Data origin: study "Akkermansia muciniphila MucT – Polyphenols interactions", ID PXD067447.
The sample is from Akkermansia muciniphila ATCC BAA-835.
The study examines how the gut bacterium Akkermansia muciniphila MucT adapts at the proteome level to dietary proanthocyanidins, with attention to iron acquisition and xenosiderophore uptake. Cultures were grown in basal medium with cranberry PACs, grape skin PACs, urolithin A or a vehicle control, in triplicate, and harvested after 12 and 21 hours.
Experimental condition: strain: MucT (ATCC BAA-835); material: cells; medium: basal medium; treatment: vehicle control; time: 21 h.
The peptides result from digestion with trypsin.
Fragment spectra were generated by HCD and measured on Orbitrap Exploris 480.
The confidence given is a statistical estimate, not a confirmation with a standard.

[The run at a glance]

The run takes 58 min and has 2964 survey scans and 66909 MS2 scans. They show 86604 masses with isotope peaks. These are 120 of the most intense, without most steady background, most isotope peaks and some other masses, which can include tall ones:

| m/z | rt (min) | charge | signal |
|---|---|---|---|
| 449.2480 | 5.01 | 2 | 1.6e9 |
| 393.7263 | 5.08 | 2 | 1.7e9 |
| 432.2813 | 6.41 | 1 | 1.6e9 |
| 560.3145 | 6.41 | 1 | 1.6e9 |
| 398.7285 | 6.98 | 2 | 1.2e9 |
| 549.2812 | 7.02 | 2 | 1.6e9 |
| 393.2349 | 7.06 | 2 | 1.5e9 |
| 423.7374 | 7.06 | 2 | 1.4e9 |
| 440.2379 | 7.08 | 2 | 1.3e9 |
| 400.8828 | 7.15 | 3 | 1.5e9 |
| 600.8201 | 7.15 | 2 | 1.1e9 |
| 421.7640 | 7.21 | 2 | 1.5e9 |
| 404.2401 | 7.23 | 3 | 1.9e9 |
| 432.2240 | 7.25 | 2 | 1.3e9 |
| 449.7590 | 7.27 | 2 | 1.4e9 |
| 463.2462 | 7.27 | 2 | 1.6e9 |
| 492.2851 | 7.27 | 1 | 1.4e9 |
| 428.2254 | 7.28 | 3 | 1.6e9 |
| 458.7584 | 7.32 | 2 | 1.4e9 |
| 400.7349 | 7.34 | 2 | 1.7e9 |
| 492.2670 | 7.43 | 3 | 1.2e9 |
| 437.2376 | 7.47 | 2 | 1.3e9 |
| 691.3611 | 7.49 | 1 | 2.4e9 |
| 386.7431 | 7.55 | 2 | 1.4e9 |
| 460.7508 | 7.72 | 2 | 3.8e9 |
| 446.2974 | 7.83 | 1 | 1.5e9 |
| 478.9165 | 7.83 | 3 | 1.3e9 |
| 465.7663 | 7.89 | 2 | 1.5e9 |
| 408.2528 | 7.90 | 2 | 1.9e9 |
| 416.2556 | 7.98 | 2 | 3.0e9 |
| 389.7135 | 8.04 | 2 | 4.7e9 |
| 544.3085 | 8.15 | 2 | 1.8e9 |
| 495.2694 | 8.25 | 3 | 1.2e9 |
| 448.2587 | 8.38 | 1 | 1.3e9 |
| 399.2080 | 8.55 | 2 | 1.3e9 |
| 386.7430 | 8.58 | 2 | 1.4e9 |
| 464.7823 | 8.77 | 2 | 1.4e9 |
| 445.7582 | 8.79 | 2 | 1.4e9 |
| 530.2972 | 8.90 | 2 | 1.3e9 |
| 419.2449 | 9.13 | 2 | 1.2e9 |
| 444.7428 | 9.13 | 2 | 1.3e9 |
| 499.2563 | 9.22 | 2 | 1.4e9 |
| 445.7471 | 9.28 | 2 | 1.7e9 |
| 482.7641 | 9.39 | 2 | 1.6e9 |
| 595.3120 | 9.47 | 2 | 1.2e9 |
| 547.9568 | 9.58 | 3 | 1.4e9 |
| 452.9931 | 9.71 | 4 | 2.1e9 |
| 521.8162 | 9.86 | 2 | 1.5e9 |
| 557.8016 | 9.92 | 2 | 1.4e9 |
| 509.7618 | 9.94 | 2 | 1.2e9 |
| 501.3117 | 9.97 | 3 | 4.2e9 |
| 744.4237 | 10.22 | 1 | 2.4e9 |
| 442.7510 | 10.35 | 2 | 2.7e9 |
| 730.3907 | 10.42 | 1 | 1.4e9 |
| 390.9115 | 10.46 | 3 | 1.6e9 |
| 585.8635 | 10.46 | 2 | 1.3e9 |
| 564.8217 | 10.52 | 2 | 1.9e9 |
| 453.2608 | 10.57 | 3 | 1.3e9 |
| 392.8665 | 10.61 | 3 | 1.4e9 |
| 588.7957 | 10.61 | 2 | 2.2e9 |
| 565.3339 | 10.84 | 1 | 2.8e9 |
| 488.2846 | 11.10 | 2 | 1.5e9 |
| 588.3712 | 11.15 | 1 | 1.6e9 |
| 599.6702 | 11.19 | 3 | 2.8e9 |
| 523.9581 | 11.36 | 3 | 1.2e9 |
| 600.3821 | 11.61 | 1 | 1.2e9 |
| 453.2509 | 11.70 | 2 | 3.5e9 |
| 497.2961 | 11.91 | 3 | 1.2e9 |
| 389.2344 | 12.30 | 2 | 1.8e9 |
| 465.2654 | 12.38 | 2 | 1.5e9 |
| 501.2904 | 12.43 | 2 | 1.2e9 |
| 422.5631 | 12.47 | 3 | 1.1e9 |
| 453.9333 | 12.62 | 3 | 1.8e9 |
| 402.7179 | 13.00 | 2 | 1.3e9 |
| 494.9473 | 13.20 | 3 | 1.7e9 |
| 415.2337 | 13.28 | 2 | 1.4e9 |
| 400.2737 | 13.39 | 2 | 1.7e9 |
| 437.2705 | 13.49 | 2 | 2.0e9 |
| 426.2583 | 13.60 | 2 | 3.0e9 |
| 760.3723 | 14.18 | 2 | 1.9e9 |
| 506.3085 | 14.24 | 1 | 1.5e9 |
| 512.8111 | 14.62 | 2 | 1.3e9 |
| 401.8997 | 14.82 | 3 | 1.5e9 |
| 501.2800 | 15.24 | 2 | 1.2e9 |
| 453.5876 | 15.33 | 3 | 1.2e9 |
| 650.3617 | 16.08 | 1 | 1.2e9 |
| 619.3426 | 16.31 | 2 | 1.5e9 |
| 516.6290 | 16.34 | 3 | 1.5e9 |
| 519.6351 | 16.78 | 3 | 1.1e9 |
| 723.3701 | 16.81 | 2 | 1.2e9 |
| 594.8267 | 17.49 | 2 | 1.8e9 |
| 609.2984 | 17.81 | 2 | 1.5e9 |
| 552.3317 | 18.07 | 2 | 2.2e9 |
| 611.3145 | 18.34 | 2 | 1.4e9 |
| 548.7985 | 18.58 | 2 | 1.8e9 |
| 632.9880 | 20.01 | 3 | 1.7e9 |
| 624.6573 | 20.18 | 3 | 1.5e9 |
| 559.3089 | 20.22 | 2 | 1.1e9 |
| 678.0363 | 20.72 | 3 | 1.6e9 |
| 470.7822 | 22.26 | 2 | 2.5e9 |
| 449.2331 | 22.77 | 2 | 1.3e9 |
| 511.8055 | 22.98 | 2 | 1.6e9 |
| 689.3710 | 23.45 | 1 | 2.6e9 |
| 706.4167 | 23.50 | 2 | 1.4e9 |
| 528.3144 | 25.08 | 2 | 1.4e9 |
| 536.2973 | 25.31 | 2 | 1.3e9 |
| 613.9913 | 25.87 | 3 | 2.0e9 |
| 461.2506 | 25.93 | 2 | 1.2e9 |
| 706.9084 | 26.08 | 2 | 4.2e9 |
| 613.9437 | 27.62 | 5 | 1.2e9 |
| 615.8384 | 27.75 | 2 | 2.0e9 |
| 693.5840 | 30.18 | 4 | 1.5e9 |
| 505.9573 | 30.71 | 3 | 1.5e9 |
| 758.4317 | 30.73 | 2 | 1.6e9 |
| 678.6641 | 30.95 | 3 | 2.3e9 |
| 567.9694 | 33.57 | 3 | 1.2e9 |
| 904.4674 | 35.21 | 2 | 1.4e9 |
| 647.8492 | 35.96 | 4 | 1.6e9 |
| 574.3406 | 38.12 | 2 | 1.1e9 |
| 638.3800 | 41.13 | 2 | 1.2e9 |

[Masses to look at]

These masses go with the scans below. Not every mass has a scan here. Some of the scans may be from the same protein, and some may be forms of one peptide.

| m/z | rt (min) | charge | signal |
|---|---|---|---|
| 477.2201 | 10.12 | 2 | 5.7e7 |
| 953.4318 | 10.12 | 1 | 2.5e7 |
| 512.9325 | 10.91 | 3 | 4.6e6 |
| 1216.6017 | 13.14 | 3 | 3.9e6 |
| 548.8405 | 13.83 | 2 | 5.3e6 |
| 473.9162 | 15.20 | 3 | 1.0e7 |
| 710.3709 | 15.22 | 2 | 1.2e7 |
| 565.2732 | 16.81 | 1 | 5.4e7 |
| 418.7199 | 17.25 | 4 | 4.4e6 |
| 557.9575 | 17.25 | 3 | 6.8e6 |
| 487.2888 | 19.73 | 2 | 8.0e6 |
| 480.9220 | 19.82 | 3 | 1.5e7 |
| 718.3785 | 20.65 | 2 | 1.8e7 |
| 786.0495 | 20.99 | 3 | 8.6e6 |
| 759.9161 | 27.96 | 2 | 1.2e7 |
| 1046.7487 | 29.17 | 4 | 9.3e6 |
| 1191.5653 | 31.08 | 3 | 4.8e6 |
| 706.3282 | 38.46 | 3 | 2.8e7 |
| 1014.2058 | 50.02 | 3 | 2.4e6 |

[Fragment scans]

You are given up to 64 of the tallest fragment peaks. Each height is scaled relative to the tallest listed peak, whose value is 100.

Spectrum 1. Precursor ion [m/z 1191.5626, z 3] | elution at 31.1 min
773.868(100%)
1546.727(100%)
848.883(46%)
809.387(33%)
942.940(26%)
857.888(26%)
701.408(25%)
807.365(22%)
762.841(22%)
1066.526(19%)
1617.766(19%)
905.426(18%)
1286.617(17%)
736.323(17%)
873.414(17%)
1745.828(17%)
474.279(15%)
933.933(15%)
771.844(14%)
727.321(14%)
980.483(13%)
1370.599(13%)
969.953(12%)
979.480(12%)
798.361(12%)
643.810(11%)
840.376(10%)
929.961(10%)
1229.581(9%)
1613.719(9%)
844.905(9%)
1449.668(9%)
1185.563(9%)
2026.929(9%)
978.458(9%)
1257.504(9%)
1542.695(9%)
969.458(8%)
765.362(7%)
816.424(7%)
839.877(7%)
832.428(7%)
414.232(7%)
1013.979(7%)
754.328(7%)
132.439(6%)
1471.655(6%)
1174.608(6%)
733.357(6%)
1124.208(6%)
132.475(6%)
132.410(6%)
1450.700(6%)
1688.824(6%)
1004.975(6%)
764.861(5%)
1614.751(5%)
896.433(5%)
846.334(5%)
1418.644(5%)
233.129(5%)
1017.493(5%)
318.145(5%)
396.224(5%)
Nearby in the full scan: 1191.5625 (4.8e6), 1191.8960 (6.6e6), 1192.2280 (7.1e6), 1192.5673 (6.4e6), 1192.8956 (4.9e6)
Peak labels: y4+ at 474.28, y6+ at 701.41, y7+ at 816.42, y9+ at 1066.53, y10+ at 1229.58, y11+ at 1286.62, y11++ at 643.81, y12+ at 1449.67, y13+ at 1546.73, y13++ at 773.87, y14+ at 1617.77, y14++ at 809.39, y15++ at 844.91, y16+ at 1745.83, y16++ at 873.41, y17++ at 929.96, y18++ at 980.48, y31+++ at 1124.21, b11+ at 1257.50, b12+ at 1370.60, b13+ at 1471.66, b13++ at 736.32, b14+ at 1542.70, b14++ at 771.84, b15+ at 1613.72, b15++ at 807.37, b16++ at 857.89, b18++ at 942.94, b19++ at 978.46, b20+ at 2026.93, b20++ at 1013.98, y13-H2O++ at 764.86, y13-NH3++ at 765.36, b13-H2O++ at 727.32, b14-H2O++ at 762.84, b15-H2O++ at 798.36, b16-H2O++ at 848.88, b17-H2O++ at 905.43, b18-H2O++ at 933.93, b19-H2O++ at 969.46, b19-NH3++ at 969.95, b20-H2O++ at 1004.98, parent-H2O+++ at 1185.56, int. PYG at 318.15
Match: SDSFSYNGRNELTAATLGAAPYGYSYDNIGNRK, 0.99

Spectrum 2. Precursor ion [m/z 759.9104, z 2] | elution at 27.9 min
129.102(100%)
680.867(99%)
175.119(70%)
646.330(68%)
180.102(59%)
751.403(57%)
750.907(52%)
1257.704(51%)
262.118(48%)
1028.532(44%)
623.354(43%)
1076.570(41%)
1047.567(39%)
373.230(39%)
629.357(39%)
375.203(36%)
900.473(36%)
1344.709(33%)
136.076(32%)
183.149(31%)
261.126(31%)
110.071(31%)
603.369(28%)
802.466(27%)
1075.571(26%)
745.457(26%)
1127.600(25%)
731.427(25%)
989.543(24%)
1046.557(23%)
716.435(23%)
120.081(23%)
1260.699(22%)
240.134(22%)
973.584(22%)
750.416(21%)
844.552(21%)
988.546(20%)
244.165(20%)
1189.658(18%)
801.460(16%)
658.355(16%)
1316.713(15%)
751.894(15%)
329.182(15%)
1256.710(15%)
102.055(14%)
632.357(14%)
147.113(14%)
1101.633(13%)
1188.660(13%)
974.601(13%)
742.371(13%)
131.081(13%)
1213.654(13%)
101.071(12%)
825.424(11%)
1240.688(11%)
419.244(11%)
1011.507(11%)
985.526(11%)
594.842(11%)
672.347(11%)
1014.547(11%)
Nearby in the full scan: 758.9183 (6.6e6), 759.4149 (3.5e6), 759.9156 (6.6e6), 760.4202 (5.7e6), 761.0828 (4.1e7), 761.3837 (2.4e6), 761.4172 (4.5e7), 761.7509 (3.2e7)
Peak labels: y1+ at 175.12, y6+ at 745.46, y6++ at 373.23, y11+ at 1257.70, y11++ at 629.36, b2+ at 262.12, b3+ at 375.20, b11+ at 1213.65, b12+ at 1344.71, y8-NH3+ at 900.47, y9-NH3+ at 1028.53, y10-NH3+ at 1127.60, y11-NH3+ at 1240.69, a12+ at 1316.71, parent-H2O++ at 750.91, parent-NH3++ at 751.40, Q immonium at 101.07, F immonium at 120.08
Match: FNLVQGDRVIAMR, 0.90

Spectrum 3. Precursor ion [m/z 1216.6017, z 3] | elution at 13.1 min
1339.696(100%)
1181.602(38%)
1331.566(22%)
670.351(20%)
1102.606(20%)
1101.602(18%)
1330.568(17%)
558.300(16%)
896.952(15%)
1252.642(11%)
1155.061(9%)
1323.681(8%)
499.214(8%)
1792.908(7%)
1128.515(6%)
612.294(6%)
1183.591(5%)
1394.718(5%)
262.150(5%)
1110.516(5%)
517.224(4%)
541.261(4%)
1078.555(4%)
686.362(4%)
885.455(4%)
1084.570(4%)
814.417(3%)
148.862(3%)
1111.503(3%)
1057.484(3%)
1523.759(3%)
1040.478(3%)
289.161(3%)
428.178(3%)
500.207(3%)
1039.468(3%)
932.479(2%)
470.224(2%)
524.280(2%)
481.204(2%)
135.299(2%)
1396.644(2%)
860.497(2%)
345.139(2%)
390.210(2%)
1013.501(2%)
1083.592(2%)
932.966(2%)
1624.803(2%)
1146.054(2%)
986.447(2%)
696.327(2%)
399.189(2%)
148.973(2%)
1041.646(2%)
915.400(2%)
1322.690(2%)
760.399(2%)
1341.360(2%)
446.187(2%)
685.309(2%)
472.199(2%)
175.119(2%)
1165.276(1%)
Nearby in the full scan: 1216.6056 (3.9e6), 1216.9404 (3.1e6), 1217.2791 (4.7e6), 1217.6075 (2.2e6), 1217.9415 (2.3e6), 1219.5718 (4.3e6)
Peak labels: -
Match: no confident match

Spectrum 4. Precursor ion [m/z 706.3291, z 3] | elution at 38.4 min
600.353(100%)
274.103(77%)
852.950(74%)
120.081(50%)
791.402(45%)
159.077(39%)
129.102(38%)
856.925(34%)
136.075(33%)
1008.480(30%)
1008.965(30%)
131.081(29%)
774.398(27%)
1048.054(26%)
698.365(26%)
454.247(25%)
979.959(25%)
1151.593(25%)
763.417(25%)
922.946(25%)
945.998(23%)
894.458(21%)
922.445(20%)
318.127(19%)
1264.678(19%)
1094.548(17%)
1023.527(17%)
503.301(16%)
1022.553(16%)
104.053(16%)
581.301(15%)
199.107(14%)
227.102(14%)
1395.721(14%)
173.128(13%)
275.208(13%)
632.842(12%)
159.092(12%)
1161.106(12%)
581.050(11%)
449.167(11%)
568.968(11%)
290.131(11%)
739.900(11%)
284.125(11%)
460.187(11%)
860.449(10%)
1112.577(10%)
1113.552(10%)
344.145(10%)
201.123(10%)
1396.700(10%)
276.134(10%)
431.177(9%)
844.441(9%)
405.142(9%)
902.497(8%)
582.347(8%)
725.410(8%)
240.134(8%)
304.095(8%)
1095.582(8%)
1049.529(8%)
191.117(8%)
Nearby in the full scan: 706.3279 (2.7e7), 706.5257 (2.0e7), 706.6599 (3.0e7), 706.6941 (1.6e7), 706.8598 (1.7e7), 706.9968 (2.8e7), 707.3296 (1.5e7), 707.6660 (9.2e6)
Peak labels: y2+ at 275.21, y4+ at 503.30, y5+ at 600.35, y6+ at 763.42, y7+ at 894.46, y8+ at 1022.55, y9+ at 1151.59, y10+ at 1264.68, y10++ at 632.84, y11+ at 1395.72, y11++ at 698.37, y12++ at 791.40, y13++ at 856.93, y14++ at 922.45, y15++ at 979.96, b2+ at 159.08, b3+ at 274.10, b4+ at 405.14, y1-H2O+ at 129.10, a2+ at 131.08, int. MW-CO at 290.13, int. GDM at 304.10, int. MW at 318.13, int. MMW at 449.17, int. PPMK at 454.25, M immonium at 104.05, Y immonium at 136.08, W immonium at 159.09, y14++ iso1 at 922.95
Match: TGDMMWMIEKMYPPMKK, 0.99

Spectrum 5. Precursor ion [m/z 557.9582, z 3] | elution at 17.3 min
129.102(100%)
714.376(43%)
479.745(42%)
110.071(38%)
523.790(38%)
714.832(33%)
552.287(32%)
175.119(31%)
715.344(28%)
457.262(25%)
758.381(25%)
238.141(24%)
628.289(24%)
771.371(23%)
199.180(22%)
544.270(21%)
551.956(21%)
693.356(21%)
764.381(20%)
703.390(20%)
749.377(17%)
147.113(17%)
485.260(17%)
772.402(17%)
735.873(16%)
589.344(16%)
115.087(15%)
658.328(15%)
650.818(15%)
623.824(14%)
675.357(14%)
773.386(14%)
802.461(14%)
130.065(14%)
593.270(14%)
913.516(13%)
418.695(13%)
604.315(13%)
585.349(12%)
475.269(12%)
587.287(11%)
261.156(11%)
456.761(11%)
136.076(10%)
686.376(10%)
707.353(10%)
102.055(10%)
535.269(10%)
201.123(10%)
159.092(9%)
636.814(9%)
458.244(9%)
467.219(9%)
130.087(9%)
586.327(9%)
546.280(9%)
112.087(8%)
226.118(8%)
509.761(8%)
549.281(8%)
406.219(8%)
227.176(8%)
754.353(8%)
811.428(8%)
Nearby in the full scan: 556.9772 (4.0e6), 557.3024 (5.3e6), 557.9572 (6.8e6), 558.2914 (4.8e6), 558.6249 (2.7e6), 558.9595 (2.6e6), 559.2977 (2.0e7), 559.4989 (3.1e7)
Peak labels: y1+ at 175.12, y4+ at 475.27, y4++ at 238.14, y5+ at 604.32, y6+ at 675.36, y8++ at 479.75, y9++ at 544.27, b2+ at 227.18, b6+ at 714.38, b7+ at 811.43, b7++ at 406.22, b13++ at 749.38, y4-H2O+ at 457.26, y4-NH3+ at 458.24, y5-NH3+ at 587.29, y6-NH3+ at 658.33, y9-H2O++ at 535.27, y10-NH3++ at 593.27, y12-NH3++ at 714.83, y13-NH3++ at 771.37, a2+ at 199.18, parent-H2O+++ at 551.96, parent-NH3+++ at 552.29, int. LS at 201.12, E immonium at 102.06, R-NH3 immonium at 112.09, W immonium at 159.09
Match: LLSRDEPWAESGRR, 0.99

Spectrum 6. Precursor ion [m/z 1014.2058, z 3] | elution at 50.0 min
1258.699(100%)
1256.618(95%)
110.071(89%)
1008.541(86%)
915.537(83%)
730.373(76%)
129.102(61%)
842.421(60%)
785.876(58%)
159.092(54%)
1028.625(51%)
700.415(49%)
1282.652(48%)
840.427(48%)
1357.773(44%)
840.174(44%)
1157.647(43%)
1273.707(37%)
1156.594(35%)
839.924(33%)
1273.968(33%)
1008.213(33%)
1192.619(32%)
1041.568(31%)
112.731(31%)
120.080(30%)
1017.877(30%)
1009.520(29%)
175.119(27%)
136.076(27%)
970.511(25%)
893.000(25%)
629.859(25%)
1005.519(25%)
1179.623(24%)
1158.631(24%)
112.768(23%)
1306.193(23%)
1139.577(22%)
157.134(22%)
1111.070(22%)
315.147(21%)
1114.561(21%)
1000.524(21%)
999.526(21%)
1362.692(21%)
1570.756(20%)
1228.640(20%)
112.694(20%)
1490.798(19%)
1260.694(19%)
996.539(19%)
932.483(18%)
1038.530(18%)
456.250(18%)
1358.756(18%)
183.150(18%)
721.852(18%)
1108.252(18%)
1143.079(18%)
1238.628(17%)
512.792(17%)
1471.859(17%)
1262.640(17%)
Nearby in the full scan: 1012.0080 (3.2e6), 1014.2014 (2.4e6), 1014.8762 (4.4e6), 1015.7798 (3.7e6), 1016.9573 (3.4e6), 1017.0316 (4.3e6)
Peak labels: y1+ at 175.12, y7+ at 700.42, y9+ at 915.54, y10+ at 1028.63, y11+ at 1157.65, y12+ at 1258.70, y12++ at 629.86, y13+ at 1357.77, y16++ at 893.00, b6+ at 730.37, b11+ at 1256.62, b12++ at 721.85, b13+ at 1570.76, b13++ at 785.88, b14++ at 842.42, b24++ at 1362.69, parent-H2O+++ at 1008.21, parent-NH3+++ at 1008.54, int. WQ at 315.15, W immonium at 159.09
Match: TRTELEPENSVWQLVTEISKNGIVAAR, 0.90

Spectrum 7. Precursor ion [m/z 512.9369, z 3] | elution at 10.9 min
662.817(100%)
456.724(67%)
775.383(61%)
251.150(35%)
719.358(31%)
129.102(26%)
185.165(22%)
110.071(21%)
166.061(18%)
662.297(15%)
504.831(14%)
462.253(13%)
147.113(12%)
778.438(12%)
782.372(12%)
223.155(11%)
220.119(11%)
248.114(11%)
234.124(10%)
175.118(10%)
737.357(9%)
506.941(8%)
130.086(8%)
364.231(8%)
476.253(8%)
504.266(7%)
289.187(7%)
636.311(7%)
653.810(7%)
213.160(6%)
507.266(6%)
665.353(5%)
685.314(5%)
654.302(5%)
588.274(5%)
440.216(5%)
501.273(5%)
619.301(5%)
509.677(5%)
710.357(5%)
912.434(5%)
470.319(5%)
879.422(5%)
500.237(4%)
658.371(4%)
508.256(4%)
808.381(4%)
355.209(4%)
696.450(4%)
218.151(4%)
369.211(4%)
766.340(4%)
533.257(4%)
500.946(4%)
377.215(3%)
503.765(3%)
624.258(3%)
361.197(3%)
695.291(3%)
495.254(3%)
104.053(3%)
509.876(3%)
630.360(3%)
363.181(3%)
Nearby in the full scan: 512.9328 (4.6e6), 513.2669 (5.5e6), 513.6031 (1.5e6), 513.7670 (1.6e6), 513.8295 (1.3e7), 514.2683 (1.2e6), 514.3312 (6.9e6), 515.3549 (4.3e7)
Peak labels: y1+ at 175.12, y3+ at 377.22, y4+ at 508.26, y6+ at 636.31, y7+ at 737.36, y11++ at 619.30, y12++ at 662.82, y13++ at 719.36, b2+ at 213.16, y12-H2O++ at 653.81, y12-NH3++ at 654.30, y13-H2O++ at 710.36, a2+ at 185.17, M immonium at 104.05
Match: VLSTRQDTGAMTTR, 0.90

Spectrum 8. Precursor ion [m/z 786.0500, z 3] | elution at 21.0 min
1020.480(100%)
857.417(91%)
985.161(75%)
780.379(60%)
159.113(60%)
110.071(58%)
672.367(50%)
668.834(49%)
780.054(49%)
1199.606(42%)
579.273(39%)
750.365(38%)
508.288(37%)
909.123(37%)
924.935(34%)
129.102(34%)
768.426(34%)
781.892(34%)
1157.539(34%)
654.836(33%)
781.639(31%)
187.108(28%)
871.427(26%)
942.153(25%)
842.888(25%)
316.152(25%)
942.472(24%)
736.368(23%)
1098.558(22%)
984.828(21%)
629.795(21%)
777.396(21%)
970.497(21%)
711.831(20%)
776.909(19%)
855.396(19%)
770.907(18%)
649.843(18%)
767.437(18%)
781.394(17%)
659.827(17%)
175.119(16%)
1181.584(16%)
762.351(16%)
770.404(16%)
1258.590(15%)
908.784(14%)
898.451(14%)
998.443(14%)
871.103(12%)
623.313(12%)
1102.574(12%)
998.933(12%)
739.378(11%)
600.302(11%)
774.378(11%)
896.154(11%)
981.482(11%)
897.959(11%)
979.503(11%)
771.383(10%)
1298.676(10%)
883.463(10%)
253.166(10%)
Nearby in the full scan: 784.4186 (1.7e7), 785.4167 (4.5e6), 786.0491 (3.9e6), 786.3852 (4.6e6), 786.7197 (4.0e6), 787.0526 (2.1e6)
Peak labels: y1+ at 175.12, y4+ at 508.29, y5+ at 623.31, y7+ at 857.42, y8+ at 1020.48, y9+ at 1157.54, y9++ at 579.27, y10+ at 1258.59, y10++ at 629.80, y15++ at 842.89, b6+ at 672.37, b9+ at 883.46, b10+ at 970.50, b11+ at 1098.56, b12+ at 1199.61, b12++ at 600.30, b13++ at 668.83, b14++ at 750.37, b17++ at 924.94, b18++ at 981.48, b2-NH3+ at 253.17, b12-H2O+ at 1181.58, b13-H2O++ at 659.83, parent-H2O+++ at 780.05, parent-NH3+++ at 780.38, H immonium at 110.07
Match: LRTETAPGGSQTHYAYDLYGR, 0.99

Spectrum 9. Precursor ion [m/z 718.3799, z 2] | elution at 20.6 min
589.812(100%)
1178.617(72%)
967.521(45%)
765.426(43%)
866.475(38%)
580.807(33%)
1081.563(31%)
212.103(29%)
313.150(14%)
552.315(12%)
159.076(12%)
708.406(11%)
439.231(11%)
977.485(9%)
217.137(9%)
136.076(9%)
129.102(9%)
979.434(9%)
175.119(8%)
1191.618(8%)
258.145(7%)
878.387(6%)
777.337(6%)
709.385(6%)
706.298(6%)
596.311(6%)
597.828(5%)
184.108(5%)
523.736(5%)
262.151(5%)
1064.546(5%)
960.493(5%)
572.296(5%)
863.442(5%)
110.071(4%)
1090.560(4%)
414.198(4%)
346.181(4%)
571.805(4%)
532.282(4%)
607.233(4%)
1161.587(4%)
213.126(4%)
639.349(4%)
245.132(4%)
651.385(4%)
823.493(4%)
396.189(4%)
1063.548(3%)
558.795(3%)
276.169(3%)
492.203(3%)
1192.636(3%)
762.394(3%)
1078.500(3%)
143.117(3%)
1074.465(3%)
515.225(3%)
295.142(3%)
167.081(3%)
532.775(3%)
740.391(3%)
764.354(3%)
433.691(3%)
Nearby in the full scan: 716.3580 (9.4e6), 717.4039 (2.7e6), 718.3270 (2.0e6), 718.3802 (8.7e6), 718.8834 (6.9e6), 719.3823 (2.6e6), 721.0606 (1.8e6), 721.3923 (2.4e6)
Peak labels: y1+ at 175.12, y2+ at 276.17, y3+ at 439.23, y4+ at 552.32, y5+ at 651.39, y6+ at 708.41, y7+ at 765.43, y8+ at 866.48, y9+ at 967.52, y10+ at 1081.56, y11+ at 1178.62, y11++ at 589.81, y12++ at 639.35, b2+ at 159.08, b3+ at 258.15, y10-H2O+ at 1063.55, y10-NH3+ at 1064.55, y10-H2O++ at 532.28, y10-NH3++ at 532.78, y11-NH3+ at 1161.59, y11-H2O++ at 580.81, int. PN-CO at 184.11, int. PN at 212.10, int. PNT-H2O at 295.14, int. PNT at 313.15, int. PNTT at 414.20, Y immonium at 136.08
Match: TGVPNTTGGVIYTR, 0.99

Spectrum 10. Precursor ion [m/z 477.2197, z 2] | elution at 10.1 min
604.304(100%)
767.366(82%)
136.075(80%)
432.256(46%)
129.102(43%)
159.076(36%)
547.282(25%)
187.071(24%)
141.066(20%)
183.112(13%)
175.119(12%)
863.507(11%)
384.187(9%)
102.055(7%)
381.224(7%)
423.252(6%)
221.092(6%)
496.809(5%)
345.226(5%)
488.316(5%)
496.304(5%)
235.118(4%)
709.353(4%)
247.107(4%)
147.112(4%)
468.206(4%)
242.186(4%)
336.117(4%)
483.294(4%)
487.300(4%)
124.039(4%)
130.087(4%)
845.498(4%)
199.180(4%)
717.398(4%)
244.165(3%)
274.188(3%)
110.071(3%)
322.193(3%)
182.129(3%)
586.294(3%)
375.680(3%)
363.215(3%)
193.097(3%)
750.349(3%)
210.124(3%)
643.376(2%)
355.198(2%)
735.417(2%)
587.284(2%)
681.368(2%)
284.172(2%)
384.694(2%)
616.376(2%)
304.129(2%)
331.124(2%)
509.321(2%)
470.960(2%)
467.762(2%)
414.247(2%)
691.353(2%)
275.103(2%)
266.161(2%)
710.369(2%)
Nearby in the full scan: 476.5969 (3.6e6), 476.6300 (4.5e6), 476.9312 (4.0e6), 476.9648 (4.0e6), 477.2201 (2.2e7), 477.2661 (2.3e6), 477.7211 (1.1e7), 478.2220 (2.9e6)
Peak labels: y1+ at 175.12, y2+ at 274.19, y3+ at 345.23, y4+ at 432.26, y5+ at 547.28, y6+ at 604.30, y7+ at 767.37, y7++ at 384.19, b2+ at 187.07, y4-H2O+ at 414.25, y6-H2O+ at 586.29, y6-NH3+ at 587.28, a2+ at 159.08, int. YG-CO at 193.10, int. YG at 221.09, int. GDSA at 331.12, int. YGD at 336.12, E immonium at 102.06, Y immonium at 136.08
Match: GEYGDSAVR, 0.99

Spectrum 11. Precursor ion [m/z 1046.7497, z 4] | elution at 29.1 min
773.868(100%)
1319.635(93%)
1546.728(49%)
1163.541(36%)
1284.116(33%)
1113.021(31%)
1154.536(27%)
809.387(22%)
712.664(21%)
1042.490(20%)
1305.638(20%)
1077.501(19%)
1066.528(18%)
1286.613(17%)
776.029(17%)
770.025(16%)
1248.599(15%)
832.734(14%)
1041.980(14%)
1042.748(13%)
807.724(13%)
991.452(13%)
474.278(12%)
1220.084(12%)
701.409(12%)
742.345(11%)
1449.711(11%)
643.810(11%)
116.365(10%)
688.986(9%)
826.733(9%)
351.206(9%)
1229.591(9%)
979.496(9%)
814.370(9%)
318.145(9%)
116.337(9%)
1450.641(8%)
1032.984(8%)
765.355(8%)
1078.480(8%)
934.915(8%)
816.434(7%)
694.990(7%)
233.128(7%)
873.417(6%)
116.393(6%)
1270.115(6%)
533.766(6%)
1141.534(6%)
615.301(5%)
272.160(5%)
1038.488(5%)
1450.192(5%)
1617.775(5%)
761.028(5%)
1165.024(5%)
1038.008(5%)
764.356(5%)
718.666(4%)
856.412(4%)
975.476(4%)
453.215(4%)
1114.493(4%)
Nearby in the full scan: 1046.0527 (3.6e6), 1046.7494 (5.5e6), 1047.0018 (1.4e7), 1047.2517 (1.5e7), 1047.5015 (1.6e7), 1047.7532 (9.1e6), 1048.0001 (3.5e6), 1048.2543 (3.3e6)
Compared with scan 1, the neutral mass is about 611.30 Da heavier. The peaks in common include scan 1's y10+, y11+, y11++, y13+, y13++, y14+, y14++ and y16++. Moved by the same mass, divided by the ion's charge: that scan's b13++ to 1041.98 (b19++ here), b14++ to 1077.50 (b20++ here), b15++ to 1113.02 (b21++ here), b16++ to 1163.54 (b22++ here), b18++ to 1248.60 (b24++ here).
Peak labels: y4+ at 474.28, y6+ at 701.41, y6++ at 351.21, y7+ at 816.43, y8+ at 979.50, y9+ at 1066.53, y9++ at 533.77, y10+ at 1229.59, y10++ at 615.30, y11+ at 1286.61, y11++ at 643.81, y13+ at 1546.73, y13++ at 773.87, y14+ at 1617.78, y14++ at 809.39, y16++ at 873.42, b8+ at 814.37, b17++ at 934.92, b18++ at 991.45, b19++ at 1041.98, b19+++ at 694.99, b20++ at 1077.50, b20+++ at 718.67, b21++ at 1113.02, b21+++ at 742.35, b22++ at 1163.54, b22+++ at 776.03, b23++ at 1220.08, b24++ at 1248.60, b24+++ at 832.73, b25++ at 1284.12, b25+++ at 856.41, b26++ at 1319.64, y13-NH3++ at 765.36, b19-H2O++ at 1032.98, b22-H2O++ at 1154.54, parent-NH3++++ at 1042.49, int. TLG at 272.16, int. PYG at 318.15, parent-NH3++++ iso1 at 1042.75
Match: GTEPARSDSFSYNGRNELTAATLGAAPYGYSYDNIGNRK, 0.90

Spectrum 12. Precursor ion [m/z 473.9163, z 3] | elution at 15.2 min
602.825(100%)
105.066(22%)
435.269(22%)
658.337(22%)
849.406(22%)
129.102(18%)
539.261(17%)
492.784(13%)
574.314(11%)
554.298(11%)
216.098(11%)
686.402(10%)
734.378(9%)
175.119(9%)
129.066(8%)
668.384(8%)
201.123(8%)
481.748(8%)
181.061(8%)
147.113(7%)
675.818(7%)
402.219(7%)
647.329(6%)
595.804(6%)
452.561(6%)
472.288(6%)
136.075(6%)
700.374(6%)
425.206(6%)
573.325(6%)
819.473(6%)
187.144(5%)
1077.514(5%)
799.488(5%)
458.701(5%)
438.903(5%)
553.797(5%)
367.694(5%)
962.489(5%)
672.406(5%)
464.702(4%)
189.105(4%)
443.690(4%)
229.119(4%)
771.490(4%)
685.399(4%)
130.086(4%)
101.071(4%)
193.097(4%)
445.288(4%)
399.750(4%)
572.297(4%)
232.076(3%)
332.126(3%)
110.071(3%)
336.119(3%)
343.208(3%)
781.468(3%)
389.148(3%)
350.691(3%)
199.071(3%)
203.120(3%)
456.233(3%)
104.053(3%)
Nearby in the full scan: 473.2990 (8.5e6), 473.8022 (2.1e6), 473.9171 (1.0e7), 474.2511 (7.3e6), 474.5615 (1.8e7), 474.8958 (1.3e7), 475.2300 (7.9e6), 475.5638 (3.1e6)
Peak labels: y1+ at 175.12, y4+ at 472.29, y6++ at 343.21, y7++ at 399.75, y8++ at 435.27, y9++ at 492.78, y10++ at 574.31, y11++ at 602.83, y11+++ at 402.22, b2+ at 216.10, y6-NH3+ at 668.38, y7-NH3+ at 781.47, y12-NH3++ at 658.34, b2-NH3+ at 199.07, int. VT at 201.12, int. GYD at 336.12, Q immonium at 101.07, Y immonium at 136.08
Match: SQGYDALGRPVTR, 0.99
Likely co-fragmented peptide: AGCLDIDSSDKAAR, charge 3, m/z 474.56; its peaks: b2+ at 129.07, b3+ at 232.08, y4+ at 445.29, y7+ at 734.38, y8+ at 849.41, y9+ at 962.49, y10+ at 1077.51

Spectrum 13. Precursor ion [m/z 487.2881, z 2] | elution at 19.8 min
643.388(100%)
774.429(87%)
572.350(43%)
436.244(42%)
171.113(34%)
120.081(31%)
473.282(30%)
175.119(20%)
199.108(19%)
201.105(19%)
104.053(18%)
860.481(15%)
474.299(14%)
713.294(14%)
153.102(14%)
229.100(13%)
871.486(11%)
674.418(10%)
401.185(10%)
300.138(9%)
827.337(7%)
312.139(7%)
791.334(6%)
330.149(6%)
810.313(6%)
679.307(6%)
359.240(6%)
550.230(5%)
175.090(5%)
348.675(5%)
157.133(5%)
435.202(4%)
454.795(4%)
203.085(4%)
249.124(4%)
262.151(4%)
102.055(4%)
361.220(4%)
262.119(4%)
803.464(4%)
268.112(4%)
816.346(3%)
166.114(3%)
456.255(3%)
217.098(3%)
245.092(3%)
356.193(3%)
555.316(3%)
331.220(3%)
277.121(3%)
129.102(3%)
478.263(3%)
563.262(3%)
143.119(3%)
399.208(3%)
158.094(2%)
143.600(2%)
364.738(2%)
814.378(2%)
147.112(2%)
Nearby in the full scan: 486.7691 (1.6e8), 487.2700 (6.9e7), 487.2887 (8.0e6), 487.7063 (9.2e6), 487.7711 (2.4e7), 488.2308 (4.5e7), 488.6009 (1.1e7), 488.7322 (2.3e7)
Peak labels: y1+ at 175.12, y2+ at 262.15, y3+ at 361.22, y4+ at 474.30, y6+ at 674.42, y7+ at 803.46, y8+ at 860.48, b2+ at 171.11, y1-NH3+ at 158.09, b2-H2O+ at 153.10, a2+ at 143.12, E immonium at 102.06
Match: LGETVLVSR, 0.99
Likely co-fragmented peptide: TPMAVNALR, charge 2, m/z 486.77; its peaks: b2+ at 199.11, b3+ at 330.15, y3+ at 359.24, b4+ at 401.19, y4+ at 473.28, y5+ at 572.35, y6+ at 643.39, y7+ at 774.43, y8+ at 871.49

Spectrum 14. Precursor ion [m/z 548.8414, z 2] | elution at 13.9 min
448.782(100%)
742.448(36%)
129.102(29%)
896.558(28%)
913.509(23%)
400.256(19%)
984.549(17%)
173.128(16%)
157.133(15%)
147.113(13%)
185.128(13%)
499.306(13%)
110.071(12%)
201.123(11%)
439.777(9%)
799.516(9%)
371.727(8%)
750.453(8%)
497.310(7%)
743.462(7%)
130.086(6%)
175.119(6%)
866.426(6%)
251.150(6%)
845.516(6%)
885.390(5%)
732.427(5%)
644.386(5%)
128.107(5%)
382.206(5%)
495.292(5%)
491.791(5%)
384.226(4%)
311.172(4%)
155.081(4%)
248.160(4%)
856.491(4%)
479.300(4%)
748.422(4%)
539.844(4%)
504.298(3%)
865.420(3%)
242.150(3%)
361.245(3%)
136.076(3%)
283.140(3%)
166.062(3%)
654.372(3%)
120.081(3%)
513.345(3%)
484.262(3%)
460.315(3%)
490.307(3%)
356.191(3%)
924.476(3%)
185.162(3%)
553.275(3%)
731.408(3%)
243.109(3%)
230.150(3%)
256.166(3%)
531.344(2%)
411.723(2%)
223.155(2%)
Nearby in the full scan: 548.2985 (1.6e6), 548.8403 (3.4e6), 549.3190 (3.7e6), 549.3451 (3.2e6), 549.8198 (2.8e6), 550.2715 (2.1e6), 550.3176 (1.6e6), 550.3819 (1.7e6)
Peak labels: y1+ at 147.11, y4+ at 400.26, y5+ at 513.35, y9+ at 896.56, y9++ at 448.78, y10++ at 499.31, b2+ at 201.12, y1-H2O+ at 129.10, y1-NH3+ at 130.09, y9-H2O++ at 439.78, a2+ at 173.13, int. PG at 155.08, int. TK at 230.15, int. PGTK at 384.23, int. PGTKI at 497.31
Match: VTPGTKIPGVK, 0.99
Likely co-fragmented peptide: IAGNPNAVITK, charge 2, m/z 549.32; its peaks: b2+ at 185.13, b3+ at 242.15, y2+ at 248.16, b4+ at 356.19, y3+ at 361.25, y4+ at 460.32, y7+ at 742.45, y8+ at 856.49, y9+ at 913.51, y10+ at 984.55

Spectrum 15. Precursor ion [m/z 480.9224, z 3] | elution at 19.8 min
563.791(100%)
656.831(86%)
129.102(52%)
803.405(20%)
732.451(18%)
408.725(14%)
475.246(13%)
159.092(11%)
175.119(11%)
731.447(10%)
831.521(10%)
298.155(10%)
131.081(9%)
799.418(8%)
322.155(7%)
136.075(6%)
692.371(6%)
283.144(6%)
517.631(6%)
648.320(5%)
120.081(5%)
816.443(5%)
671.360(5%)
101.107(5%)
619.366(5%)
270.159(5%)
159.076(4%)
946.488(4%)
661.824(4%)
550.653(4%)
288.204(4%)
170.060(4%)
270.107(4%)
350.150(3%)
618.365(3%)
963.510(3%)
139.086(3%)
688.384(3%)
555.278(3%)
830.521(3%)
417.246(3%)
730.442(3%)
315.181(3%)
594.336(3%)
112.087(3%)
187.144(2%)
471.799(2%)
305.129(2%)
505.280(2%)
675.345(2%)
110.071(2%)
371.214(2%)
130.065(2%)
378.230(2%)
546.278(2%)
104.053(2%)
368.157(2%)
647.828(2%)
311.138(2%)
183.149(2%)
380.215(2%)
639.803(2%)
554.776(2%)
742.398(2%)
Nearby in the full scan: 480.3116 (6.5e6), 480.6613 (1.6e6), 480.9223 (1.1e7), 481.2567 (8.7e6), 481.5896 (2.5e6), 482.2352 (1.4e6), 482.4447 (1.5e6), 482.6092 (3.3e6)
Peak labels: y1+ at 175.12, y7+ at 688.38, y8++ at 380.22, y9+ at 816.44, y9++ at 408.73, y10+ at 963.51, y11++ at 563.79, y12++ at 656.83, b2+ at 315.18, y3-NH3+ at 371.21, y7-NH3+ at 671.36, y8-NH3+ at 742.40, y9-NH3+ at 799.42, y10-NH3+ at 946.49, y11-NH3++ at 555.28, y12-H2O++ at 647.83, y12-NH3++ at 648.32, b2-NH3+ at 298.16, a1+ at 101.11, parent-NH3+++ at 475.25, int. YF-CO at 283.14, int. YF at 311.14, int. WY-CO at 322.16, int. WY at 350.15, R-NH3 immonium at 112.09, F immonium at 120.08, Y immonium at 136.08, W immonium at 159.09
Match: KWYFGAGGSVGRR, 0.99

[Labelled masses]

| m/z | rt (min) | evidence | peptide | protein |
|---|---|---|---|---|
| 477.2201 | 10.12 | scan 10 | GEYGDSAVR | DUF302 domain-containing protein (B2URD6) |
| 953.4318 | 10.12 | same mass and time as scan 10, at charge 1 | GEYGDSAVR | DUF302 domain-containing protein (B2URD6) |
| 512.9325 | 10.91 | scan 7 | VLSTRQDTGAMTTR | YD repeat protein (B2UPT2) |
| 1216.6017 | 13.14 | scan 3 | unlabelled | - |
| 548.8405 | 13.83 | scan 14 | VTPGTKIPGVK | YD repeat protein (B2UPT2) |
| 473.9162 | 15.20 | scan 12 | SQGYDALGRPVTR | YD repeat protein (B2UPT2) |
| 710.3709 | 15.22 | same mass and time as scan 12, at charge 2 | SQGYDALGRPVTR | YD repeat protein (B2UPT2) |
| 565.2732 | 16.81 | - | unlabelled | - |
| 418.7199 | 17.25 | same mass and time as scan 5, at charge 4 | LLSRDEPWAESGRR | YD repeat protein (B2UPT2) |
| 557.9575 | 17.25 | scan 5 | LLSRDEPWAESGRR | YD repeat protein (B2UPT2) |
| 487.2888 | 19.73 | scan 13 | LGETVLVSR | YD repeat protein (B2UPT2) |
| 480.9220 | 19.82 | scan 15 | KWYFGAGGSVGRR | YD repeat protein (B2UPT2) |
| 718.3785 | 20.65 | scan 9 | TGVPNTTGGVIYTR | YD repeat protein (B2UPT2) |
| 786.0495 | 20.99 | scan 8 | LRTETAPGGSQTHYAYDLYGR | YD repeat protein (B2UPT2) |
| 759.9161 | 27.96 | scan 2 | FNLVQGDRVIAMR | YD repeat protein (B2UPT2) |
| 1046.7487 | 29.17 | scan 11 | GTEPARSDSFSYNGRNELTAATLGAAPYGYSYDNIGNRK | YD repeat protein (B2UPT2) |
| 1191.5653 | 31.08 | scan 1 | SDSFSYNGRNELTAATLGAAPYGYSYDNIGNRK | YD repeat protein (B2UPT2) |
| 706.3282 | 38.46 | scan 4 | TGDMMWMIEKMYPPMKK | DUF302 domain-containing protein (B2URD6) |
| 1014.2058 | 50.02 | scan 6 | TRTELEPENSVWQLVTEISKNGIVAAR | YD repeat protein (B2UPT2) |

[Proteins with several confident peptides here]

- Scans 1, 2, 5, 6, 7, 8, 9, 11, 12, 13, 14 and 15: 12 peptides of YD repeat protein (Amuc_2152, B2UPT2). These scans cover residues 14-26, 290-302, 479-505, 544-578, 820-833, 937-950, 1430-1451, 1456-1494 and 1817-1827 of its 1912 residues.
- Scans 4 and 10: 2 peptides of DUF302 domain-containing protein (Amuc_1196, B2URD6). These scans cover residues 20-28 and 39-55 of its 188 residues.